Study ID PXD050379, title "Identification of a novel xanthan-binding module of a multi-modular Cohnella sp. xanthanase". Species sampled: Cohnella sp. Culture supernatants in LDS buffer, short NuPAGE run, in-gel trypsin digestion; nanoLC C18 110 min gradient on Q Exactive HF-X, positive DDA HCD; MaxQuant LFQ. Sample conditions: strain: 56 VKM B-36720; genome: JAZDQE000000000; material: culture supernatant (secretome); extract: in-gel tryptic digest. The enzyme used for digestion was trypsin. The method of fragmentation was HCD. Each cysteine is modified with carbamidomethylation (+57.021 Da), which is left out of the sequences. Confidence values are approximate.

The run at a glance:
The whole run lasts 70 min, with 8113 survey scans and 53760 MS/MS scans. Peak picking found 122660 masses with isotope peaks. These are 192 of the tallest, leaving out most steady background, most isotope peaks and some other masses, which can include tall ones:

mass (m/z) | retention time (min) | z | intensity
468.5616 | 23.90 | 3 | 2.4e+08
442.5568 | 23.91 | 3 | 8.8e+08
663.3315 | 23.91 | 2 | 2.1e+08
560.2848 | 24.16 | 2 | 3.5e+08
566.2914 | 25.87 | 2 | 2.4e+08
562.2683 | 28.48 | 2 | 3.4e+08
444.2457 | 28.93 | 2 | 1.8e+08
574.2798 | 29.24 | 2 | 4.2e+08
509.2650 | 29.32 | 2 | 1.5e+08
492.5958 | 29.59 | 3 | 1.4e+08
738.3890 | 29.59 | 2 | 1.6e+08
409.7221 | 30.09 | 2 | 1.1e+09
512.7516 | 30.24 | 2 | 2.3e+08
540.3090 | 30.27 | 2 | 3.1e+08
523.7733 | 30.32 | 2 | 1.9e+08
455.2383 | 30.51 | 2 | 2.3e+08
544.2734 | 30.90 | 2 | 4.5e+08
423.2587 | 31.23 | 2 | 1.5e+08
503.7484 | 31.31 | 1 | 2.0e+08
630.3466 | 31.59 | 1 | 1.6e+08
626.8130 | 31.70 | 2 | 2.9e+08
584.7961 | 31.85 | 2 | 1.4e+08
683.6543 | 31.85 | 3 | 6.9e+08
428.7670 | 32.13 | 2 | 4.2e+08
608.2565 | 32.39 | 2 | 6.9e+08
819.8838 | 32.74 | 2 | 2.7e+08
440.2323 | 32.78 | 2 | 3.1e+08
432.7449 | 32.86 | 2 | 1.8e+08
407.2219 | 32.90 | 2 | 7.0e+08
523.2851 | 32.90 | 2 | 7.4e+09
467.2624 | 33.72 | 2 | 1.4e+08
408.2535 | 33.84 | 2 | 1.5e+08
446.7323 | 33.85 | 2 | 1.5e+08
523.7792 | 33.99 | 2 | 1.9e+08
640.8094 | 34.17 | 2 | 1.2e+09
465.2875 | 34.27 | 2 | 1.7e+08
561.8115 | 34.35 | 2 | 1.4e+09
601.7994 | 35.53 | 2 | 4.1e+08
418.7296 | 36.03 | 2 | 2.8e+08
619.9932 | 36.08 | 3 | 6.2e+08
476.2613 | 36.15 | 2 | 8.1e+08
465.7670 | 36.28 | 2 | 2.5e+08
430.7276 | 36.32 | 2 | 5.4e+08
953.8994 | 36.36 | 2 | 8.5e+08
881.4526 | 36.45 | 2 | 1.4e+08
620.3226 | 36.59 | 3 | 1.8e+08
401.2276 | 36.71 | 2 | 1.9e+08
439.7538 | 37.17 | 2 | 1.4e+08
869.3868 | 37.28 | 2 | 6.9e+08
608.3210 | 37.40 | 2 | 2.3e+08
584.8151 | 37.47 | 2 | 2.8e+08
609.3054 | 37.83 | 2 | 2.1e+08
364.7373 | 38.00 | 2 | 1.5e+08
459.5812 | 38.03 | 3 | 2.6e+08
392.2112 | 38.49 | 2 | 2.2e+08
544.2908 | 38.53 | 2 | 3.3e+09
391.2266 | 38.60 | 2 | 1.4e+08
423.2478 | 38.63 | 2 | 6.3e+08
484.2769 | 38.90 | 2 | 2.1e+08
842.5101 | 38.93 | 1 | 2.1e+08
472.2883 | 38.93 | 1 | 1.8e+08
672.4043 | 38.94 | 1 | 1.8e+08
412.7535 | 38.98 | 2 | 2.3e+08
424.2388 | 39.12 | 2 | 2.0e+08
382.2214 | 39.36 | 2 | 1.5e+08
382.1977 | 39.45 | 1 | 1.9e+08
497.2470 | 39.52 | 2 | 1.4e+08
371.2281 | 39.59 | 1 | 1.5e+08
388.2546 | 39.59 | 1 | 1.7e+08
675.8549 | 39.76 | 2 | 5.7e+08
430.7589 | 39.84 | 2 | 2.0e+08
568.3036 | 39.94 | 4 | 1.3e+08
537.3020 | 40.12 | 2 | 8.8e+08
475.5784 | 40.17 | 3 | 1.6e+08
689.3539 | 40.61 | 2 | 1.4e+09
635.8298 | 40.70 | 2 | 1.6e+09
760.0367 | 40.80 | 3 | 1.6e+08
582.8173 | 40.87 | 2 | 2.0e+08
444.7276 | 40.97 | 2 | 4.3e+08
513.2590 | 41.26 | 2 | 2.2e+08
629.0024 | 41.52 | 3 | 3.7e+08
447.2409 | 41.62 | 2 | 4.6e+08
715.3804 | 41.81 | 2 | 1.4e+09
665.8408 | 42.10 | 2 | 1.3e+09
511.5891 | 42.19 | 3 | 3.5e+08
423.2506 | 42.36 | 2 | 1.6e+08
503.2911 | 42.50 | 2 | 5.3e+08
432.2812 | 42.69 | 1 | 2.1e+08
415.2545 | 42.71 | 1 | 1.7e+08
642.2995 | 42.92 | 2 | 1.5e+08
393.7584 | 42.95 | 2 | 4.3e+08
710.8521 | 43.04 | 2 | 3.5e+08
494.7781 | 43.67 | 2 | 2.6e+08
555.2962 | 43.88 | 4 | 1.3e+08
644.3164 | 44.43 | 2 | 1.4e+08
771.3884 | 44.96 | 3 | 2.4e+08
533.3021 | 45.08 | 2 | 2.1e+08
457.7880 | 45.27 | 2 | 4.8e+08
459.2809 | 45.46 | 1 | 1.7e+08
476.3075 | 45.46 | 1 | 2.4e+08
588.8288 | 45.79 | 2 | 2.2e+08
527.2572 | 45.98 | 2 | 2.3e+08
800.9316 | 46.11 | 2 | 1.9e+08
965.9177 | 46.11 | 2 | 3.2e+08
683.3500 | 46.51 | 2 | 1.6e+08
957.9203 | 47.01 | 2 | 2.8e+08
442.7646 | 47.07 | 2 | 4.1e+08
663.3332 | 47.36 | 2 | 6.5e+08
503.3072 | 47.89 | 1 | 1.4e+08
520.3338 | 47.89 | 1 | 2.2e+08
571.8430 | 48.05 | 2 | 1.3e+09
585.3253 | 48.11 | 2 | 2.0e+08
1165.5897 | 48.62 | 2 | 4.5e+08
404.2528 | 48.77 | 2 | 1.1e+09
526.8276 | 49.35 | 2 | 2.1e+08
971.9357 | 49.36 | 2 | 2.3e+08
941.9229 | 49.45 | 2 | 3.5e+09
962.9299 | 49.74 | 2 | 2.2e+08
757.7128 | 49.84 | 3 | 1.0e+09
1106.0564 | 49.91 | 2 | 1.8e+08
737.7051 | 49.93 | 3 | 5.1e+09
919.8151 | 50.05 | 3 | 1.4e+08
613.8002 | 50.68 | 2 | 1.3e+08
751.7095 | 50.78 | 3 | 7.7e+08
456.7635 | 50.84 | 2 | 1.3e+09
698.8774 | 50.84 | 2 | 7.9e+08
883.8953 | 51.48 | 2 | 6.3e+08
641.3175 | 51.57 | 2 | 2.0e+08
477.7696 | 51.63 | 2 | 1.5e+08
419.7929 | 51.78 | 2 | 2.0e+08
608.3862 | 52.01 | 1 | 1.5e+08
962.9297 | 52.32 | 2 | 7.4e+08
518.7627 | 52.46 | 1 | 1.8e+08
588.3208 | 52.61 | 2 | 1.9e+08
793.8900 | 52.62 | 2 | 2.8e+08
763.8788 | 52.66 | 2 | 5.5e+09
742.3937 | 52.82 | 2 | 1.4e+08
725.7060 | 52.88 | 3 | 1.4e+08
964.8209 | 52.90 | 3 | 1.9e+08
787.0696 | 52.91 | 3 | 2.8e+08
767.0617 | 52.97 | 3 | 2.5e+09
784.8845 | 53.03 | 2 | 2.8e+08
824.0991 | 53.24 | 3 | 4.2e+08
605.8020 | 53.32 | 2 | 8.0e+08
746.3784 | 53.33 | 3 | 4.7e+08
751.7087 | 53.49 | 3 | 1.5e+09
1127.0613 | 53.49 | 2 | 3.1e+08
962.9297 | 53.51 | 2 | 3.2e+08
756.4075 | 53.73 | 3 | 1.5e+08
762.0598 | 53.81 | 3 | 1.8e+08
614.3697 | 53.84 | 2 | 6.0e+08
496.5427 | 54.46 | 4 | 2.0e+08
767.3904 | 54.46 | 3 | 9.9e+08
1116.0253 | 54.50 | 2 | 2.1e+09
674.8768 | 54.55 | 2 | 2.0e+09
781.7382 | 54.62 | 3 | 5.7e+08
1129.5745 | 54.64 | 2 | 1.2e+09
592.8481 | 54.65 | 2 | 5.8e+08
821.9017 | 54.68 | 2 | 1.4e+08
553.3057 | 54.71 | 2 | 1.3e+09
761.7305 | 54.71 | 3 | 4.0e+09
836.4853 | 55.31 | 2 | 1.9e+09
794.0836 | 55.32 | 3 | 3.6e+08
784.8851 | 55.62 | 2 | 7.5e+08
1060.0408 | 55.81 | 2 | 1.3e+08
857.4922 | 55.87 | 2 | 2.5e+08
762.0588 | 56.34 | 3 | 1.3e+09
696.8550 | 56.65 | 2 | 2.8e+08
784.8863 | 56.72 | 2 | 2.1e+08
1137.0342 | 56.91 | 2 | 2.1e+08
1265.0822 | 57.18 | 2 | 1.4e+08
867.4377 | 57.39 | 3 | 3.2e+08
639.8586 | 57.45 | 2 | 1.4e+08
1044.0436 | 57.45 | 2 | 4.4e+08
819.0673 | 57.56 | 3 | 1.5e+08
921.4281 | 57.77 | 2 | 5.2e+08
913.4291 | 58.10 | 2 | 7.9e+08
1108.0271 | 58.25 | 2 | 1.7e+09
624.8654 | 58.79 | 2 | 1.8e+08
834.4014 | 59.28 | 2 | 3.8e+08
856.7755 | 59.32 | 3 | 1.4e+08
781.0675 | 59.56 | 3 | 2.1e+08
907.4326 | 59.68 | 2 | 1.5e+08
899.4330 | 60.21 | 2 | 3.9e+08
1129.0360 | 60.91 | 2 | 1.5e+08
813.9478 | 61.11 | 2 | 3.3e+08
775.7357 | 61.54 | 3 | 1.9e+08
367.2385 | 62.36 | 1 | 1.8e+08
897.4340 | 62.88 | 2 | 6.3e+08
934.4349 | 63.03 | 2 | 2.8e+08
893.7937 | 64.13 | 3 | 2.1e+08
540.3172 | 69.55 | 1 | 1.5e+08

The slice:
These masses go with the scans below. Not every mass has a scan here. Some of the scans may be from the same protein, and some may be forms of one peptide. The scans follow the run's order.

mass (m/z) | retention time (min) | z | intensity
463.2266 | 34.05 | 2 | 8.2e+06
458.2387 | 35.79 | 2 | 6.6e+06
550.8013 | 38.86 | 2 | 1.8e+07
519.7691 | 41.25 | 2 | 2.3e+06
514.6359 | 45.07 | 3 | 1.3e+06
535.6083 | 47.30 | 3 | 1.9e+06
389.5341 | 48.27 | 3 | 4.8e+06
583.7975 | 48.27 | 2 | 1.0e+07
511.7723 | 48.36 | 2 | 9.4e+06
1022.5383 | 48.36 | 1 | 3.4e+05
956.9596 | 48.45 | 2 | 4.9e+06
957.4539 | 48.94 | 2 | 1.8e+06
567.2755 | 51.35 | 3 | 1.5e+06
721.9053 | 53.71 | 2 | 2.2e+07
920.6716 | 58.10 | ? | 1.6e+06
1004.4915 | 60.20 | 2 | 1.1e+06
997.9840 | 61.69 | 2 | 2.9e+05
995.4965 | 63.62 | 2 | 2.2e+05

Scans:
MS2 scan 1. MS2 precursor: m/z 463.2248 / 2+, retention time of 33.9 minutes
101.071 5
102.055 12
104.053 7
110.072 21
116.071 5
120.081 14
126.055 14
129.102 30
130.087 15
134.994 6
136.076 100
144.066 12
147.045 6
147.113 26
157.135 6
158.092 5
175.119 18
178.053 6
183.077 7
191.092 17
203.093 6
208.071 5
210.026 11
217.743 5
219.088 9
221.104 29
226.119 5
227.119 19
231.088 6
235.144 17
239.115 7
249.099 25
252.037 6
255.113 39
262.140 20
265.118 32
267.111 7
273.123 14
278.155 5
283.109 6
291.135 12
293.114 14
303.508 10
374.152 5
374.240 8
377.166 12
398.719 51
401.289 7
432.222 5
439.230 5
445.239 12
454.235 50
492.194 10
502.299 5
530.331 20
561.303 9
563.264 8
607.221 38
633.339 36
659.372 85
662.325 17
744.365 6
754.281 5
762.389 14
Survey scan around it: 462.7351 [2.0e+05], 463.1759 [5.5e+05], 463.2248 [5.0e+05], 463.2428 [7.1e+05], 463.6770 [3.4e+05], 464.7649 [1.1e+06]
Matched peaks: y1 +K 147.113, y3 +NL 374.240, y4 +Q 502.299, y5 +M 633.339, y6 +E 762.389, b2 +YE 293.114, y1-H2O 129.102, y1-NH3 130.087, y6-H2O 744.365, a2 265.118, internal MQN 374.152, imm(Q) 101.071, imm(E) 102.055, imm(M) 104.053, imm(Y) 136.076
Call: YEMQNLK
Confidence in the match: 0.99

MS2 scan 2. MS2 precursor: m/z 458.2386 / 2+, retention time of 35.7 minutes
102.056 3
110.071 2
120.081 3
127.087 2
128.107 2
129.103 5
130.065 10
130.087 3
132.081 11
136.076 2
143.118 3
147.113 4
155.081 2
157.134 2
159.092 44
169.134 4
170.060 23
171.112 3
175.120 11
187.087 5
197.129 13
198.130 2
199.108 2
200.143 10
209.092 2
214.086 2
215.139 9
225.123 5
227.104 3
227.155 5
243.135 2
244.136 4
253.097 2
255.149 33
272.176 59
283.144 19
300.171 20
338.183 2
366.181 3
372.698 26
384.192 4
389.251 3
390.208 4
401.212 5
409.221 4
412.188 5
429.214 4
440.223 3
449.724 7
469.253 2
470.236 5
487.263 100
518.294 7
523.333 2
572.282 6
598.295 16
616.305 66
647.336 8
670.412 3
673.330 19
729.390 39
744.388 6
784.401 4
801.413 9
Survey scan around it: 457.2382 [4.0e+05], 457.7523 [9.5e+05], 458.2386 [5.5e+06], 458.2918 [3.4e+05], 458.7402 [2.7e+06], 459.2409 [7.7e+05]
Matched peaks: y1 +R 175.120, y3 +SQ 390.208, y4 +P 487.263, y4++ 244.136, y5 +E 616.305, y6 +L 729.390, b2 +WL 300.171, b3 +E 429.214, y4-H2O 469.253, y4-NH3 470.236, y5-H2O 598.295, a2 272.176, p-NH3++ 449.724, internal EP-CO 199.108, internal EP-H2O 209.092, internal LE-CO 215.139, internal LE-H2O 225.123, internal EP 227.104, internal LE 243.135, imm(E) 102.056, imm(W) 159.092
Call: WLEPSQR
Confidence in the match: 0.99
Further peaks fit a co-eluting peptide: LGPEEITR/2 at m/z 457.75, with b2 171.112, y3 389.251, y4 518.294, y5 647.336, y6 744.388, y7 801.413

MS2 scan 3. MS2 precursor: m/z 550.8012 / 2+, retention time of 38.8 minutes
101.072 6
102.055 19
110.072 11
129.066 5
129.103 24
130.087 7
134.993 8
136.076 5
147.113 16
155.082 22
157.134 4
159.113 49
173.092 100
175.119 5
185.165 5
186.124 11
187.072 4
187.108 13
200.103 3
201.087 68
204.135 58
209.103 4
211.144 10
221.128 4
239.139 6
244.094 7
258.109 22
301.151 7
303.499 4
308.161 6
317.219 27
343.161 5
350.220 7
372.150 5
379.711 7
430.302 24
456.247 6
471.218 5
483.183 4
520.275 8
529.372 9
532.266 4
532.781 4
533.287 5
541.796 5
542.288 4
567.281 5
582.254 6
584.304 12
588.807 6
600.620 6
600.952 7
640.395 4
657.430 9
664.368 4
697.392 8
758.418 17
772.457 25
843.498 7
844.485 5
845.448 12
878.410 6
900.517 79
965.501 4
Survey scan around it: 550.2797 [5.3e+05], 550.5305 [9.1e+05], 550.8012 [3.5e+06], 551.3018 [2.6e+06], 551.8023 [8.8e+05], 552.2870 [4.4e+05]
Matched peaks: y1 +K 147.113, y2 +G 204.135, y3 +I 317.219, y4 +L 430.302, y5 +V 529.372, y6 +Q 657.430, y7 +D 772.457, y8 +A 843.498, y9 +G 900.517, b2 +AE 201.087, b3 +G 258.109, y1-H2O 129.103, y1-NH3 130.087, y2-H2O 186.124, y2-NH3 187.108, a2 173.092, p-H2O++ 541.796, p-NH3++ 542.288, internal GA 129.066, internal EG 187.072, internal DQ 244.094, internal DQV 343.161, internal GADQ 372.150, internal DQVL 456.247, imm(Q) 101.072, imm(E) 102.055
Call: AEGADQVLIGK
Confidence in the match: 0.99

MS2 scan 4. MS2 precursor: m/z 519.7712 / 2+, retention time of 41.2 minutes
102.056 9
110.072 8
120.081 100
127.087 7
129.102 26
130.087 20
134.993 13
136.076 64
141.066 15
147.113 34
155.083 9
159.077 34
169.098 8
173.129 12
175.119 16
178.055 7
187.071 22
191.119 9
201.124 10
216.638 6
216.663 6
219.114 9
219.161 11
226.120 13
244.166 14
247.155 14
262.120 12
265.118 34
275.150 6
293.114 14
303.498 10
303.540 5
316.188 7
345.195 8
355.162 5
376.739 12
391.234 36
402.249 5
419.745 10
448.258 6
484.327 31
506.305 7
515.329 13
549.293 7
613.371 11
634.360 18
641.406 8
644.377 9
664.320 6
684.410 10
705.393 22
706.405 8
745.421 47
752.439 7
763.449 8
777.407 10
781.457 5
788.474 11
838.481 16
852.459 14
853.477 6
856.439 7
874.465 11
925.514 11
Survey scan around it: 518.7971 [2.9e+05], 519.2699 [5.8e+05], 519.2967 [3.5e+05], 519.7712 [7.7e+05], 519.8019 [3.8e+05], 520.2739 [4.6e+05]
Matched peaks: y1 +K 147.113, y4 +M[+15.9949]LV 506.305, y5 +Q 634.360, y6 +A 705.393, y7 +F 852.459, b2 +GE 187.071, y1-H2O 129.102, y1-NH3 130.087, a2 159.077, imm(E) 102.056, imm(F) 120.081
Call: GEFAQM[+15.9949]LVK
Confidence in the match: 0.99

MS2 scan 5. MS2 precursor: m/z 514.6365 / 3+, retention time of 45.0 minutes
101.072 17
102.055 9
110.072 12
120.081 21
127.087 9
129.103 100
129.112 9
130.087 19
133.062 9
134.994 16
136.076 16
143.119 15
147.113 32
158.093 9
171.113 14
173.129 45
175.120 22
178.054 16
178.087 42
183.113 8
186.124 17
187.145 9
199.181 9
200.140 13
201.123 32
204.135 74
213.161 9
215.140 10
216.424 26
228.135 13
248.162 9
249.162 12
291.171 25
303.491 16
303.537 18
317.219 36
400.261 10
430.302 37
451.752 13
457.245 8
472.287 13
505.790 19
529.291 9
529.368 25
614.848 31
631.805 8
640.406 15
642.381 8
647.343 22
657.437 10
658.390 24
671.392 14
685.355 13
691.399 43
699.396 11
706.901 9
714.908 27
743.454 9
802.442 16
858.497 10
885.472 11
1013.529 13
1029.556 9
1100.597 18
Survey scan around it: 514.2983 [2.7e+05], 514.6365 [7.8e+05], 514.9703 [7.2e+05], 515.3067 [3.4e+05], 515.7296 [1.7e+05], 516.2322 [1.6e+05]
Relative to scan 3, this peptide measures about 441.30 Da heavier. Shared peaks include scan 3's y1, y2, y3, y4 and y5. Shifted by that mass: scan 3's b2 to 642.381 (b6 here).
Matched peaks: y1 +K 147.113, y2 +G 204.135, y3 +I 317.219, y4 +L 430.302, y5 +V 529.368, y10 1029.556, y11 +A 1100.597, y12++ +K 614.848, y13++ +I 671.392, y14++ +S 714.908, b2 +IS 201.123, b6 642.381, b9 +GAD 885.472, b10 +Q 1013.529, y1-H2O 129.103, y1-NH3 130.087, y2-H2O 186.124, y6-NH3 640.406, b2-H2O 183.113, a2 173.129, imm(Q) 101.072, imm(E) 102.055
Call: ISIKAEGADQVLIGK
Confidence in the match: 0.99

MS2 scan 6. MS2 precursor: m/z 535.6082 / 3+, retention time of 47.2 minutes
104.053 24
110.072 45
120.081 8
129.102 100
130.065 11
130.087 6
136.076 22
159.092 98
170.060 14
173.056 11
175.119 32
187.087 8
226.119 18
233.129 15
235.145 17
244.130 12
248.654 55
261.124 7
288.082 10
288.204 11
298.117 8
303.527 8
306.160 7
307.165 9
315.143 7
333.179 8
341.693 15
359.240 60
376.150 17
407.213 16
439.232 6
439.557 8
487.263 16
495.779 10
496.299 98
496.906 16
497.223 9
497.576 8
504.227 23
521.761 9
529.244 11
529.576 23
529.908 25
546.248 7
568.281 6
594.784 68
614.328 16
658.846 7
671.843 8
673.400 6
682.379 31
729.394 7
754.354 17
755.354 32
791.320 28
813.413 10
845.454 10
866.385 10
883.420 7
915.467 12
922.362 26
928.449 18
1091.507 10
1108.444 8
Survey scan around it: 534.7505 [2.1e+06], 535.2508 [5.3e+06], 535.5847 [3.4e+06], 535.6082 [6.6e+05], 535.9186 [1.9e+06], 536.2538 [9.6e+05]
Relative to scan 2, the neutral mass is about 689.34 Da heavier. Shared peaks include that scan's y1, y4, y4++ and y6.
Matched peaks: y1 +R 175.119, y4 +PSQ 487.263, y4++ 244.130, y6 +LE 729.394, y7 +W 915.467, y10++ +PSK 614.328, y11++ +D 671.843, a2 235.145, imm(Y) 136.076, imm(W) 159.092
Call: VYDPSKWLEPSQR
Confidence in the match: 0.99

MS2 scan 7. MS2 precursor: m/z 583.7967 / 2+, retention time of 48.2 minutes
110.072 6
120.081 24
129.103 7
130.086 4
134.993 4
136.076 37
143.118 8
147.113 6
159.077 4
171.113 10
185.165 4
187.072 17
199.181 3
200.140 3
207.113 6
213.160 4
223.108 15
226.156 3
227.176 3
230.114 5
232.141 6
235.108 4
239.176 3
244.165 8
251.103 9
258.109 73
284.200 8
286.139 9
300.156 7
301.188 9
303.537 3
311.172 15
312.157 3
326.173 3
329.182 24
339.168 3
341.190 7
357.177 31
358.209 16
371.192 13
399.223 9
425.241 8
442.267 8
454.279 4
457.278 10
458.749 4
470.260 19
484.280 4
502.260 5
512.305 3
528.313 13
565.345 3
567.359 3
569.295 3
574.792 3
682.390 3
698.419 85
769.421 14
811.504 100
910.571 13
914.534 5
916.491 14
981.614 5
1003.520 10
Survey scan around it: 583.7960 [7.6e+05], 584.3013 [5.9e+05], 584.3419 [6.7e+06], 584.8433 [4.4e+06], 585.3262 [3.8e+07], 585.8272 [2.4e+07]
Matched peaks: y1 +K 147.113, y3 +GH 341.190, y4 +I 454.279, y5 +I 567.359, y6 +D 682.390, y7 +S 769.421, y8 +F 916.491, y8++ 458.749, y9 +S 1003.520, y9++ 502.260, b2 +YS 251.103, y1-H2O 129.103, y1-NH3 130.086, a2 223.108, p-H2O++ 574.792, internal IIG 284.200, internal DIIG 399.223, imm(H) 110.072, imm(F) 120.081, imm(Y) 136.076
Call: YSFSDIIGHK
Confidence in the match: 0.99
Further peaks fit a co-eluting peptide: ADAVLLGAVGGPK/2 at m/z 584.34, with b2 187.072, y2 244.165, b3 258.109, y3 301.188, b4 357.177, y4 358.209, y5 457.278, b5 470.260, y6 528.313, y8 698.419, y9 811.504, y10 910.571, y11 981.614

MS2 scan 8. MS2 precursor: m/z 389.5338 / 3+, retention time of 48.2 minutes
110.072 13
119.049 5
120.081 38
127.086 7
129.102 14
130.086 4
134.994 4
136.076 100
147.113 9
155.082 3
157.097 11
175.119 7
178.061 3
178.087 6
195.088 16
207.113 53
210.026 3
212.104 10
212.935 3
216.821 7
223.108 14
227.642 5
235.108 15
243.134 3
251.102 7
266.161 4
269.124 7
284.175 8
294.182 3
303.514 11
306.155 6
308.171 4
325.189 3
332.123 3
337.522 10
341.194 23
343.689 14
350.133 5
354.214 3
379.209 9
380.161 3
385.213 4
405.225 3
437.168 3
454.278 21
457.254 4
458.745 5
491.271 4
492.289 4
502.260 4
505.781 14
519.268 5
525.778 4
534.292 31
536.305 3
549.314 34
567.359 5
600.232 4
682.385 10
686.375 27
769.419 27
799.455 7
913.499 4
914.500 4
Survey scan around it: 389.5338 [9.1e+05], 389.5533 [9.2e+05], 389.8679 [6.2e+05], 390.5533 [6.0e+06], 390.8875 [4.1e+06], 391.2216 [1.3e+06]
Same neutral mass as scan 7, in a different charge state and at about the same time. The peaks in common include scan 7's y1, y3, y4, y5, y6, y7, y8++ and y9++.
Matched peaks: y1 +K 147.113, y2 +H 284.175, y3 +G 341.194, y4 +I 454.278, y4++ 227.642, y5 +I 567.359, y6 +D 682.385, y7 +S 769.419, y7++ 385.213, y8++ +F 458.745, y9++ +S 502.260, b2 +YS 251.102, b5 +FSD 600.232, y1-H2O 129.102, y1-NH3 130.086, y2-H2O 266.161, b3-H2O 380.161, a2 223.108, internal GH 195.088, internal SF-CO 207.113, internal SF 235.108, internal IGH 308.171, internal FSD-H2O 332.123, internal FSD 350.133, internal SFSD 437.168, imm(H) 110.072, imm(F) 120.081, imm(Y) 136.076
Call: YSFSDIIGHK
Confidence in the match: 0.99

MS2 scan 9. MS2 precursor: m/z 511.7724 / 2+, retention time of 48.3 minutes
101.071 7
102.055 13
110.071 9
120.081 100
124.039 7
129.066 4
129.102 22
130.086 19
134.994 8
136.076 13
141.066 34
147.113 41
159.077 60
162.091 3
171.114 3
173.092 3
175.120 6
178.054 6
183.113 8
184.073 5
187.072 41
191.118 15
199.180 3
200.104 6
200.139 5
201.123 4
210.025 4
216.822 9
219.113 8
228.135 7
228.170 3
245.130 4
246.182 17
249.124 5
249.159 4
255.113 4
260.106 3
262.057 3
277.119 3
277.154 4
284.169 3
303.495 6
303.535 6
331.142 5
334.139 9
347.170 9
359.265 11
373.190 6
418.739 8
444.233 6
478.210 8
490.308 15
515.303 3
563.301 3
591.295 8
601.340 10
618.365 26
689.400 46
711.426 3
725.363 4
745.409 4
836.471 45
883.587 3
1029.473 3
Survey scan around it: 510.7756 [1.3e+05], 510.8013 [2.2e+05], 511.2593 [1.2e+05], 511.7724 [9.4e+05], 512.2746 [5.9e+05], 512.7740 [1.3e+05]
Against scan 4, this peptide measures about 16.00 Da lighter. Shared peaks include scan 4's b2 and y1. Shifted by that mass: that scan's y4 to 490.308, y5 to 618.365, y6 to 689.400, y7 to 836.471.
Matched peaks: y1 +K 147.113, y2 +V 246.182, y3 +L 359.265, y4 +M 490.308, y5 +Q 618.365, y6 +A 689.400, y7 +F 836.471, y7++ 418.739, b2 +GE 187.072, b3 +F 334.139, y1-H2O 129.102, y1-NH3 130.086, y2-H2O 228.170, y5-NH3 601.340, a2 159.077, internal FA-CO 191.118, internal AQ 200.104, internal FA 219.113, internal ML 245.130, internal EF-CO 249.124, internal QM 260.106, internal EF 277.119, internal AQM 331.142, internal FAQ 347.170, internal QML 373.190, internal FAQM 478.210, imm(Q) 101.071, imm(E) 102.055, imm(F) 120.081
Call: GEFAQMLVK
Confidence in the match: 0.99

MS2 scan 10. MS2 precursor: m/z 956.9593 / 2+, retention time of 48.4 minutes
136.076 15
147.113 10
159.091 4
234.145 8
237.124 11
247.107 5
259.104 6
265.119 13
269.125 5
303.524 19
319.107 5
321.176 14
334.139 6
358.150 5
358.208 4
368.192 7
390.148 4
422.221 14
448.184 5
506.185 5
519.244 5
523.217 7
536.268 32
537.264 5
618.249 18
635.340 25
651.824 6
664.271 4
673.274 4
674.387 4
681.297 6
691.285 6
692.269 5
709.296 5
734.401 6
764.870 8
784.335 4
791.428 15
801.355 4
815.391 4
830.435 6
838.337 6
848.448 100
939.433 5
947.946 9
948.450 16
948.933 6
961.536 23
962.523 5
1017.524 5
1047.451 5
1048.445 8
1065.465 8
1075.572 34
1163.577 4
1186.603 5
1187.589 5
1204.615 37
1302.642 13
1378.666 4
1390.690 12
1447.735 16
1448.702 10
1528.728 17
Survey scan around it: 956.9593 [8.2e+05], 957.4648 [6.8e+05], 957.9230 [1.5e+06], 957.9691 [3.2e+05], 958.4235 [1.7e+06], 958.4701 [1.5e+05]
Matched peaks: y1 +K 147.113, y2 +S 234.145, y3 +S 321.176, y4 +T 422.221, y5 +N 536.268, y6 +V 635.340, y7 +V 734.401, y8 +G 791.428, y9 +G 848.448, y10 +I 961.536, y11 +N 1075.572, y12 +E 1204.615, y13 +W 1390.690, y14 +G 1447.735, b2 +YT 265.119, b5 +SNG 523.217, b6 +W 709.296, b7 +E 838.337, b9 +NI 1065.465, y5-NH3 519.244, y9-H2O 830.435, y12-H2O 1186.603, y12-NH3 1187.589, b2-H2O 247.107, b3-H2O 334.139, b4-H2O 448.184, b5-NH3 506.185, b6-H2O 691.285, b6-NH3 692.269, b9-H2O 1047.451, b9-NH3 1048.445, a2 237.124, a6 681.297, p-H2O++ 947.946, p-NH3++ 948.450, internal SNG 259.104, internal NGW 358.150, imm(Y) 136.076, imm(W) 159.091
Call: YTSNGWENIGGVVNTSSK
Confidence in the match: 0.99

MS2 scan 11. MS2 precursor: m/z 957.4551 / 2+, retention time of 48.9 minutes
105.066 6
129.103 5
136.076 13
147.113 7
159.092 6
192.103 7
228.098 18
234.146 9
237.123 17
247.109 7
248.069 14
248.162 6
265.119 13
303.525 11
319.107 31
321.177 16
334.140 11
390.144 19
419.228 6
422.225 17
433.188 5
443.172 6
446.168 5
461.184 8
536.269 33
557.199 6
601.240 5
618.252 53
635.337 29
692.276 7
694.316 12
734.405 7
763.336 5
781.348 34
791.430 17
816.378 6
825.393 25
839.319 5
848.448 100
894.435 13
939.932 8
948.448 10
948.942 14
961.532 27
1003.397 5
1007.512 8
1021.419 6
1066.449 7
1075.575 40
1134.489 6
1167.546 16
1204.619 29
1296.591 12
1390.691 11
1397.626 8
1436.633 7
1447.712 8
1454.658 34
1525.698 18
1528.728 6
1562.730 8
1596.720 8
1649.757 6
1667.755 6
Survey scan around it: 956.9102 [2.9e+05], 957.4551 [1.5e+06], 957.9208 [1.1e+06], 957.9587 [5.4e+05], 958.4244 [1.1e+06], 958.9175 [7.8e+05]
Relative to scan 10, this peptide measures about 0.99 Da heavier. The peaks in common include that scan's y7, y8, y9, y10, y11, y12, y13 and y14. Moved by the same mass: that scan's b7 to 839.319, b9 to 1066.449.
Matched peaks: y1 +K 147.113, y2 +S 234.146, y3 +S 321.177, y4 +T 422.225, y5 +N 536.269, y6 +V 635.337, y7 +V 734.405, y8 +G 791.430, y9 +G 848.448, y10 +I 961.532, y11 +N 1075.575, y12 +E 1204.619, y13 +W 1390.691, y14 +G 1447.712, y16++ +SN[+0.9840] 825.393, b2 +YT 265.119, b7 839.319, b9 +NI 1066.449, y1-H2O 129.103, b2-H2O 247.109, b3-H2O 334.140, a2 237.123, p-H2O++ 948.448, p-NH3++ 948.942, internal SN[+0.9840]GW 446.168, imm(Y) 136.076, imm(W) 159.092
Call: YTSN[+0.9840]GWENIGGVVNTSSK
Confidence in the match: 0.99

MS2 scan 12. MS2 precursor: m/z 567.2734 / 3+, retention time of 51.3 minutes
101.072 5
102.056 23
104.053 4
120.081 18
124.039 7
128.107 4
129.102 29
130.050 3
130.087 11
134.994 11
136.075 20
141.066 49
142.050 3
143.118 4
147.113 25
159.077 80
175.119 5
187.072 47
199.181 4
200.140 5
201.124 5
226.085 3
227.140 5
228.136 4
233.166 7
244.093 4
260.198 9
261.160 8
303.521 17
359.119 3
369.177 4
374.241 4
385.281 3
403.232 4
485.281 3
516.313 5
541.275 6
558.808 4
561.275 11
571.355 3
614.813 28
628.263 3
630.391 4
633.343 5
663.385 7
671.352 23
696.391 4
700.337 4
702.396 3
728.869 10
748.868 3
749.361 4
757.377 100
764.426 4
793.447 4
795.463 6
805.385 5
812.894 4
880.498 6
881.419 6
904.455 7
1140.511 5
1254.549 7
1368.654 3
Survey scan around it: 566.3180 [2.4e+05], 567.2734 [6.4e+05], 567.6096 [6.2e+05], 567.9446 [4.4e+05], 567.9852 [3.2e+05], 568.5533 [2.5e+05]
Relative to scan 1, the neutral mass is about 774.36 Da heavier. Shared peaks include scan 1's y1, y3 and y5.
Matched peaks: y1 +K 147.113, y2 +L 260.198, y3 +N 374.241, y5 +MQ 633.343, y8++ +RYE 541.275, y9++ +F 614.813, y10++ +I 671.352, y11++ +D 728.869, y12++ +G 757.377, b2 +GE 187.072, b3 +G 244.093, b4 +D 359.119, y1-H2O 129.102, y1-NH3 130.087, y4-NH3 485.281, y12-NH3++ 748.868, y13-H2O++ 812.894, b3-H2O 226.085, a2 159.077, p-H2O+++ 561.275, internal NL-CO 200.140, internal NL 228.136, internal IF-CO 233.166, internal IF 261.160, imm(Q) 101.072, imm(E) 102.056, imm(M) 104.053, imm(F) 120.081, imm(Y) 136.075
Call: GEGDIFRYEMQNLK
Confidence in the match: 0.99

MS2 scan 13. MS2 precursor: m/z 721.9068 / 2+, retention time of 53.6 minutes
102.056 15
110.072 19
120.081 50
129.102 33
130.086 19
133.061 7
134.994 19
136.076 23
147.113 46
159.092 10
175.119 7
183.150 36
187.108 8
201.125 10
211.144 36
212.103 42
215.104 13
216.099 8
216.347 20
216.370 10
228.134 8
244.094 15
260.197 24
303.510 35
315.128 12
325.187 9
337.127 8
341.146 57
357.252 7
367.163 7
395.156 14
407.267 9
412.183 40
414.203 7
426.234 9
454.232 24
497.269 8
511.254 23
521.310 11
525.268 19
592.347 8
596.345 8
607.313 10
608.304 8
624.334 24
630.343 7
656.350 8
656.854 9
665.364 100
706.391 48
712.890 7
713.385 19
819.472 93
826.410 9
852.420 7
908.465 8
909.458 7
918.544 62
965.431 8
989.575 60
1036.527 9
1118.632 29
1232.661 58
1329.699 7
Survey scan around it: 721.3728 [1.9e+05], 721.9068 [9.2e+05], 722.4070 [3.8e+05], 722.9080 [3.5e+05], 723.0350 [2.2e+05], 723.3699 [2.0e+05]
Matched peaks: y1 +K 147.113, y2 +L 260.197, y3 +F 407.267, y4 +N 521.310, y5 +A 592.347, y6 +N 706.391, y7 +I 819.472, y8 +V 918.544, y9 +A 989.575, y10 +E 1118.632, y11 +N 1232.661, y12++ +P 665.364, b2 +LP 211.144, b3 +N 325.187, b4 +E 454.232, b5 +A 525.268, b6 +V 624.334, y1-H2O 129.102, y1-NH3 130.086, y12-H2O++ 656.350, y12-NH3++ 656.854, b6-NH3 607.313, a2 183.150, a4 426.234, a6 596.345, p-NH3++ 713.385, internal PN 212.103, internal NE-CO 216.099, internal IN 228.134, internal NE 244.094, internal NEA 315.128, internal PNE 341.146, internal PNEA 412.183, internal PNEAV 511.254, imm(E) 102.056, imm(F) 120.081
Call: LPNEAVINANFLK
Confidence in the match: 0.99

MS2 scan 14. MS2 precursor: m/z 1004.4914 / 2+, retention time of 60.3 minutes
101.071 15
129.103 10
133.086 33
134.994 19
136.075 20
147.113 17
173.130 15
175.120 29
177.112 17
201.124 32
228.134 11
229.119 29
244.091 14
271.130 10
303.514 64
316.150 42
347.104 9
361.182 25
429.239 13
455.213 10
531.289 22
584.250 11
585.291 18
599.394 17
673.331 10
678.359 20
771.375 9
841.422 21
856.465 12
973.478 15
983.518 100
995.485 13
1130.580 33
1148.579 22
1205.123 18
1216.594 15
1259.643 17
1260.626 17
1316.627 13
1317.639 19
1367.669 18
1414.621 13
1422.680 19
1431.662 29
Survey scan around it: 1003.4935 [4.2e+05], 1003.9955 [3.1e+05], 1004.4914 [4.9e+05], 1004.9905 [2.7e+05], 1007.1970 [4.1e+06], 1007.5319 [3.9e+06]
Matched peaks: y1 +R 175.120, y3 +AD 361.182, y5 +GI 531.289, y6 +F 678.359, y7 +Y 841.422, y11 1316.627, y12 +N[+0.9840] 1431.662, b2 +TV 201.124, b3 +D 316.150, b4 +L 429.239, y12-CH4SO 1367.669, y12-NH3 1414.621, a2 173.130, imm(Q) 101.071, imm(Y) 136.075, y11 M+1 1317.639
Call: TVDLFN[+0.9840]SQM[+15.9949]IYFGIADR as its M+1 isotope
Confidence in the match: 0.65
Could also be: TVDLFNSQM[+15.9949]IYFGIADR as its M+2 isotope (0.25)
The extra dalton could be deamidation or an isotope peak.

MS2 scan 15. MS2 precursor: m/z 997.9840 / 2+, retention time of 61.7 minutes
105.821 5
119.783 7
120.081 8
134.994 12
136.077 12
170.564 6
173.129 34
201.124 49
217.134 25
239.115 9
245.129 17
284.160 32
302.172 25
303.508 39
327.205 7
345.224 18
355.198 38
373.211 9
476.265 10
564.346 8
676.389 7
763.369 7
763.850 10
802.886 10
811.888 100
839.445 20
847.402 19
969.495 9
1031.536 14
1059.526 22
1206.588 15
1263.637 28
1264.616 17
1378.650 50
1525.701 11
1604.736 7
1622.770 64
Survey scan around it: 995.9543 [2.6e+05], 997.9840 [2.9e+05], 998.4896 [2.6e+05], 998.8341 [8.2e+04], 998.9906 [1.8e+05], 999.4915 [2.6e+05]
Matched peaks: y3 +GLR 345.224, y4 +M 476.265, y6 +TV 676.389, y7 +Y 839.445, y9 +GY 1059.526, y10 +F 1206.588, y11 +G 1263.637, y12 +D 1378.650, y13 +F 1525.701, y13++ 763.369, y14 +P 1622.770, y14++ 811.888, y15++ +A 847.402, b2 +TV 201.124, b3 +T 302.172, b4 +A 373.211, y14-H2O 1604.736, y14-H2O++ 802.886, b3-H2O 284.160, b4-H2O 355.198, a2 173.129, internal PF-CO 217.134, internal PF 245.129, imm(F) 120.081, imm(Y) 136.077
Call: TVTAPFDGFGYYTVMGLR
Confidence in the match: 0.90

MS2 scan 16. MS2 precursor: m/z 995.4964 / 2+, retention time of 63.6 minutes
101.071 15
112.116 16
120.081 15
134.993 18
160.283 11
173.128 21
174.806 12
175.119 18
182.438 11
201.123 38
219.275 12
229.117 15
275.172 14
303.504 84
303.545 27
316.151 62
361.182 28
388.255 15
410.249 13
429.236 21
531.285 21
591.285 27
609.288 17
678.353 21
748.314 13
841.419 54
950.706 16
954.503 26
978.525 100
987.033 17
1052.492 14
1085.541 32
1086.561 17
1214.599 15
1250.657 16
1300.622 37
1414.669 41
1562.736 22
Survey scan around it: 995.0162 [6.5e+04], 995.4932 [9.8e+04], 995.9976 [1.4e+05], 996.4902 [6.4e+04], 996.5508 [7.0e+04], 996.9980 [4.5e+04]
Matched peaks: y1 +R 175.119, y3 +AD 361.182, y5 +GI 531.285, y6 +F 678.353, y7 +Y 841.419, y8 +I 954.503, y9 +M 1085.541, y11 +SQ 1300.622, y12 +N 1414.669, b2 +TV 201.123, b3 +D 316.151, b4 +L 429.236, a2 173.128, internal DL 229.117, imm(Q) 101.071, imm(F) 120.081
Call: TVDLFNSQMIYFGIADR
Confidence in the match: 0.99

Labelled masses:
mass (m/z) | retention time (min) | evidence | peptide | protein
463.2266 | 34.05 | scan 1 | YEMQNLK | S-layer homology domain-containing protein (A0ABT6TTT8)
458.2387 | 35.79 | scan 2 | WLEPSQR | S-layer homology domain-containing protein (A0ABT6TTT8)
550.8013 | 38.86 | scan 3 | AEGADQVLIGK | S-layer homology domain-containing protein (A0ABT6TTT8)
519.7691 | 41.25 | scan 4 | GEFAQM[+15.9949]LVK | S-layer homology domain-containing protein (A0ABT6TTT8)
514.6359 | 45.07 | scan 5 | ISIKAEGADQVLIGK | S-layer homology domain-containing protein (A0ABT6TTT8)
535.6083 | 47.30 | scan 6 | VYDPSKWLEPSQR | S-layer homology domain-containing protein (A0ABT6TTT8)
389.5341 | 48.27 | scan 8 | YSFSDIIGHK | S-layer homology domain-containing protein (A0ABT6TTT8)
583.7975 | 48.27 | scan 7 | YSFSDIIGHK | S-layer homology domain-containing protein (A0ABT6TTT8)
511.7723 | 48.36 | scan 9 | GEFAQMLVK | S-layer homology domain-containing protein (A0ABT6TTT8)
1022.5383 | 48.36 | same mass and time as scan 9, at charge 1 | GEFAQMLVK | S-layer homology domain-containing protein (A0ABT6TTT8)
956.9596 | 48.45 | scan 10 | YTSNGWENIGGVVNTSSK | S-layer homology domain-containing protein (A0ABT6TTT8)
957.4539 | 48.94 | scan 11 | YTSN[+0.9840]GWENIGGVVNTSSK | S-layer homology domain-containing protein (A0ABT6TTT8)
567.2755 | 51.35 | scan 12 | GEGDIFRYEMQNLK | S-layer homology domain-containing protein (A0ABT6TTT8)
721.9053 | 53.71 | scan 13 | LPNEAVINANFLK | S-layer homology domain-containing protein (A0ABT6TTT8)
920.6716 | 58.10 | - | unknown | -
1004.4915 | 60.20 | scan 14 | TVDLFN[+0.9840]SQM[+15.9949]IYFGIADR as its M+1 isotope (uncertain) | S-layer homology domain-containing protein (A0ABT6TTT8)
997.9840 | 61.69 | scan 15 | TVTAPFDGFGYYTVMGLR | S-layer homology domain-containing protein (A0ABT6TTT8)
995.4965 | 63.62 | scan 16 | TVDLFNSQMIYFGIADR | S-layer homology domain-containing protein (A0ABT6TTT8)

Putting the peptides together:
- Scans 1, 2, 3, 4, 5, 6, 7, 8, 9, 10, 11, 12, 13, 14, 15 and 16: 12 peptides of S-layer homology domain-containing protein (KB449_35480, A0ABT6TTT8, Cohnella hashimotonis). These scans cover residues 758-785, 791-804, 879-895, 983-995, 1019-1064 and 1096-1104 of its 1259 residues.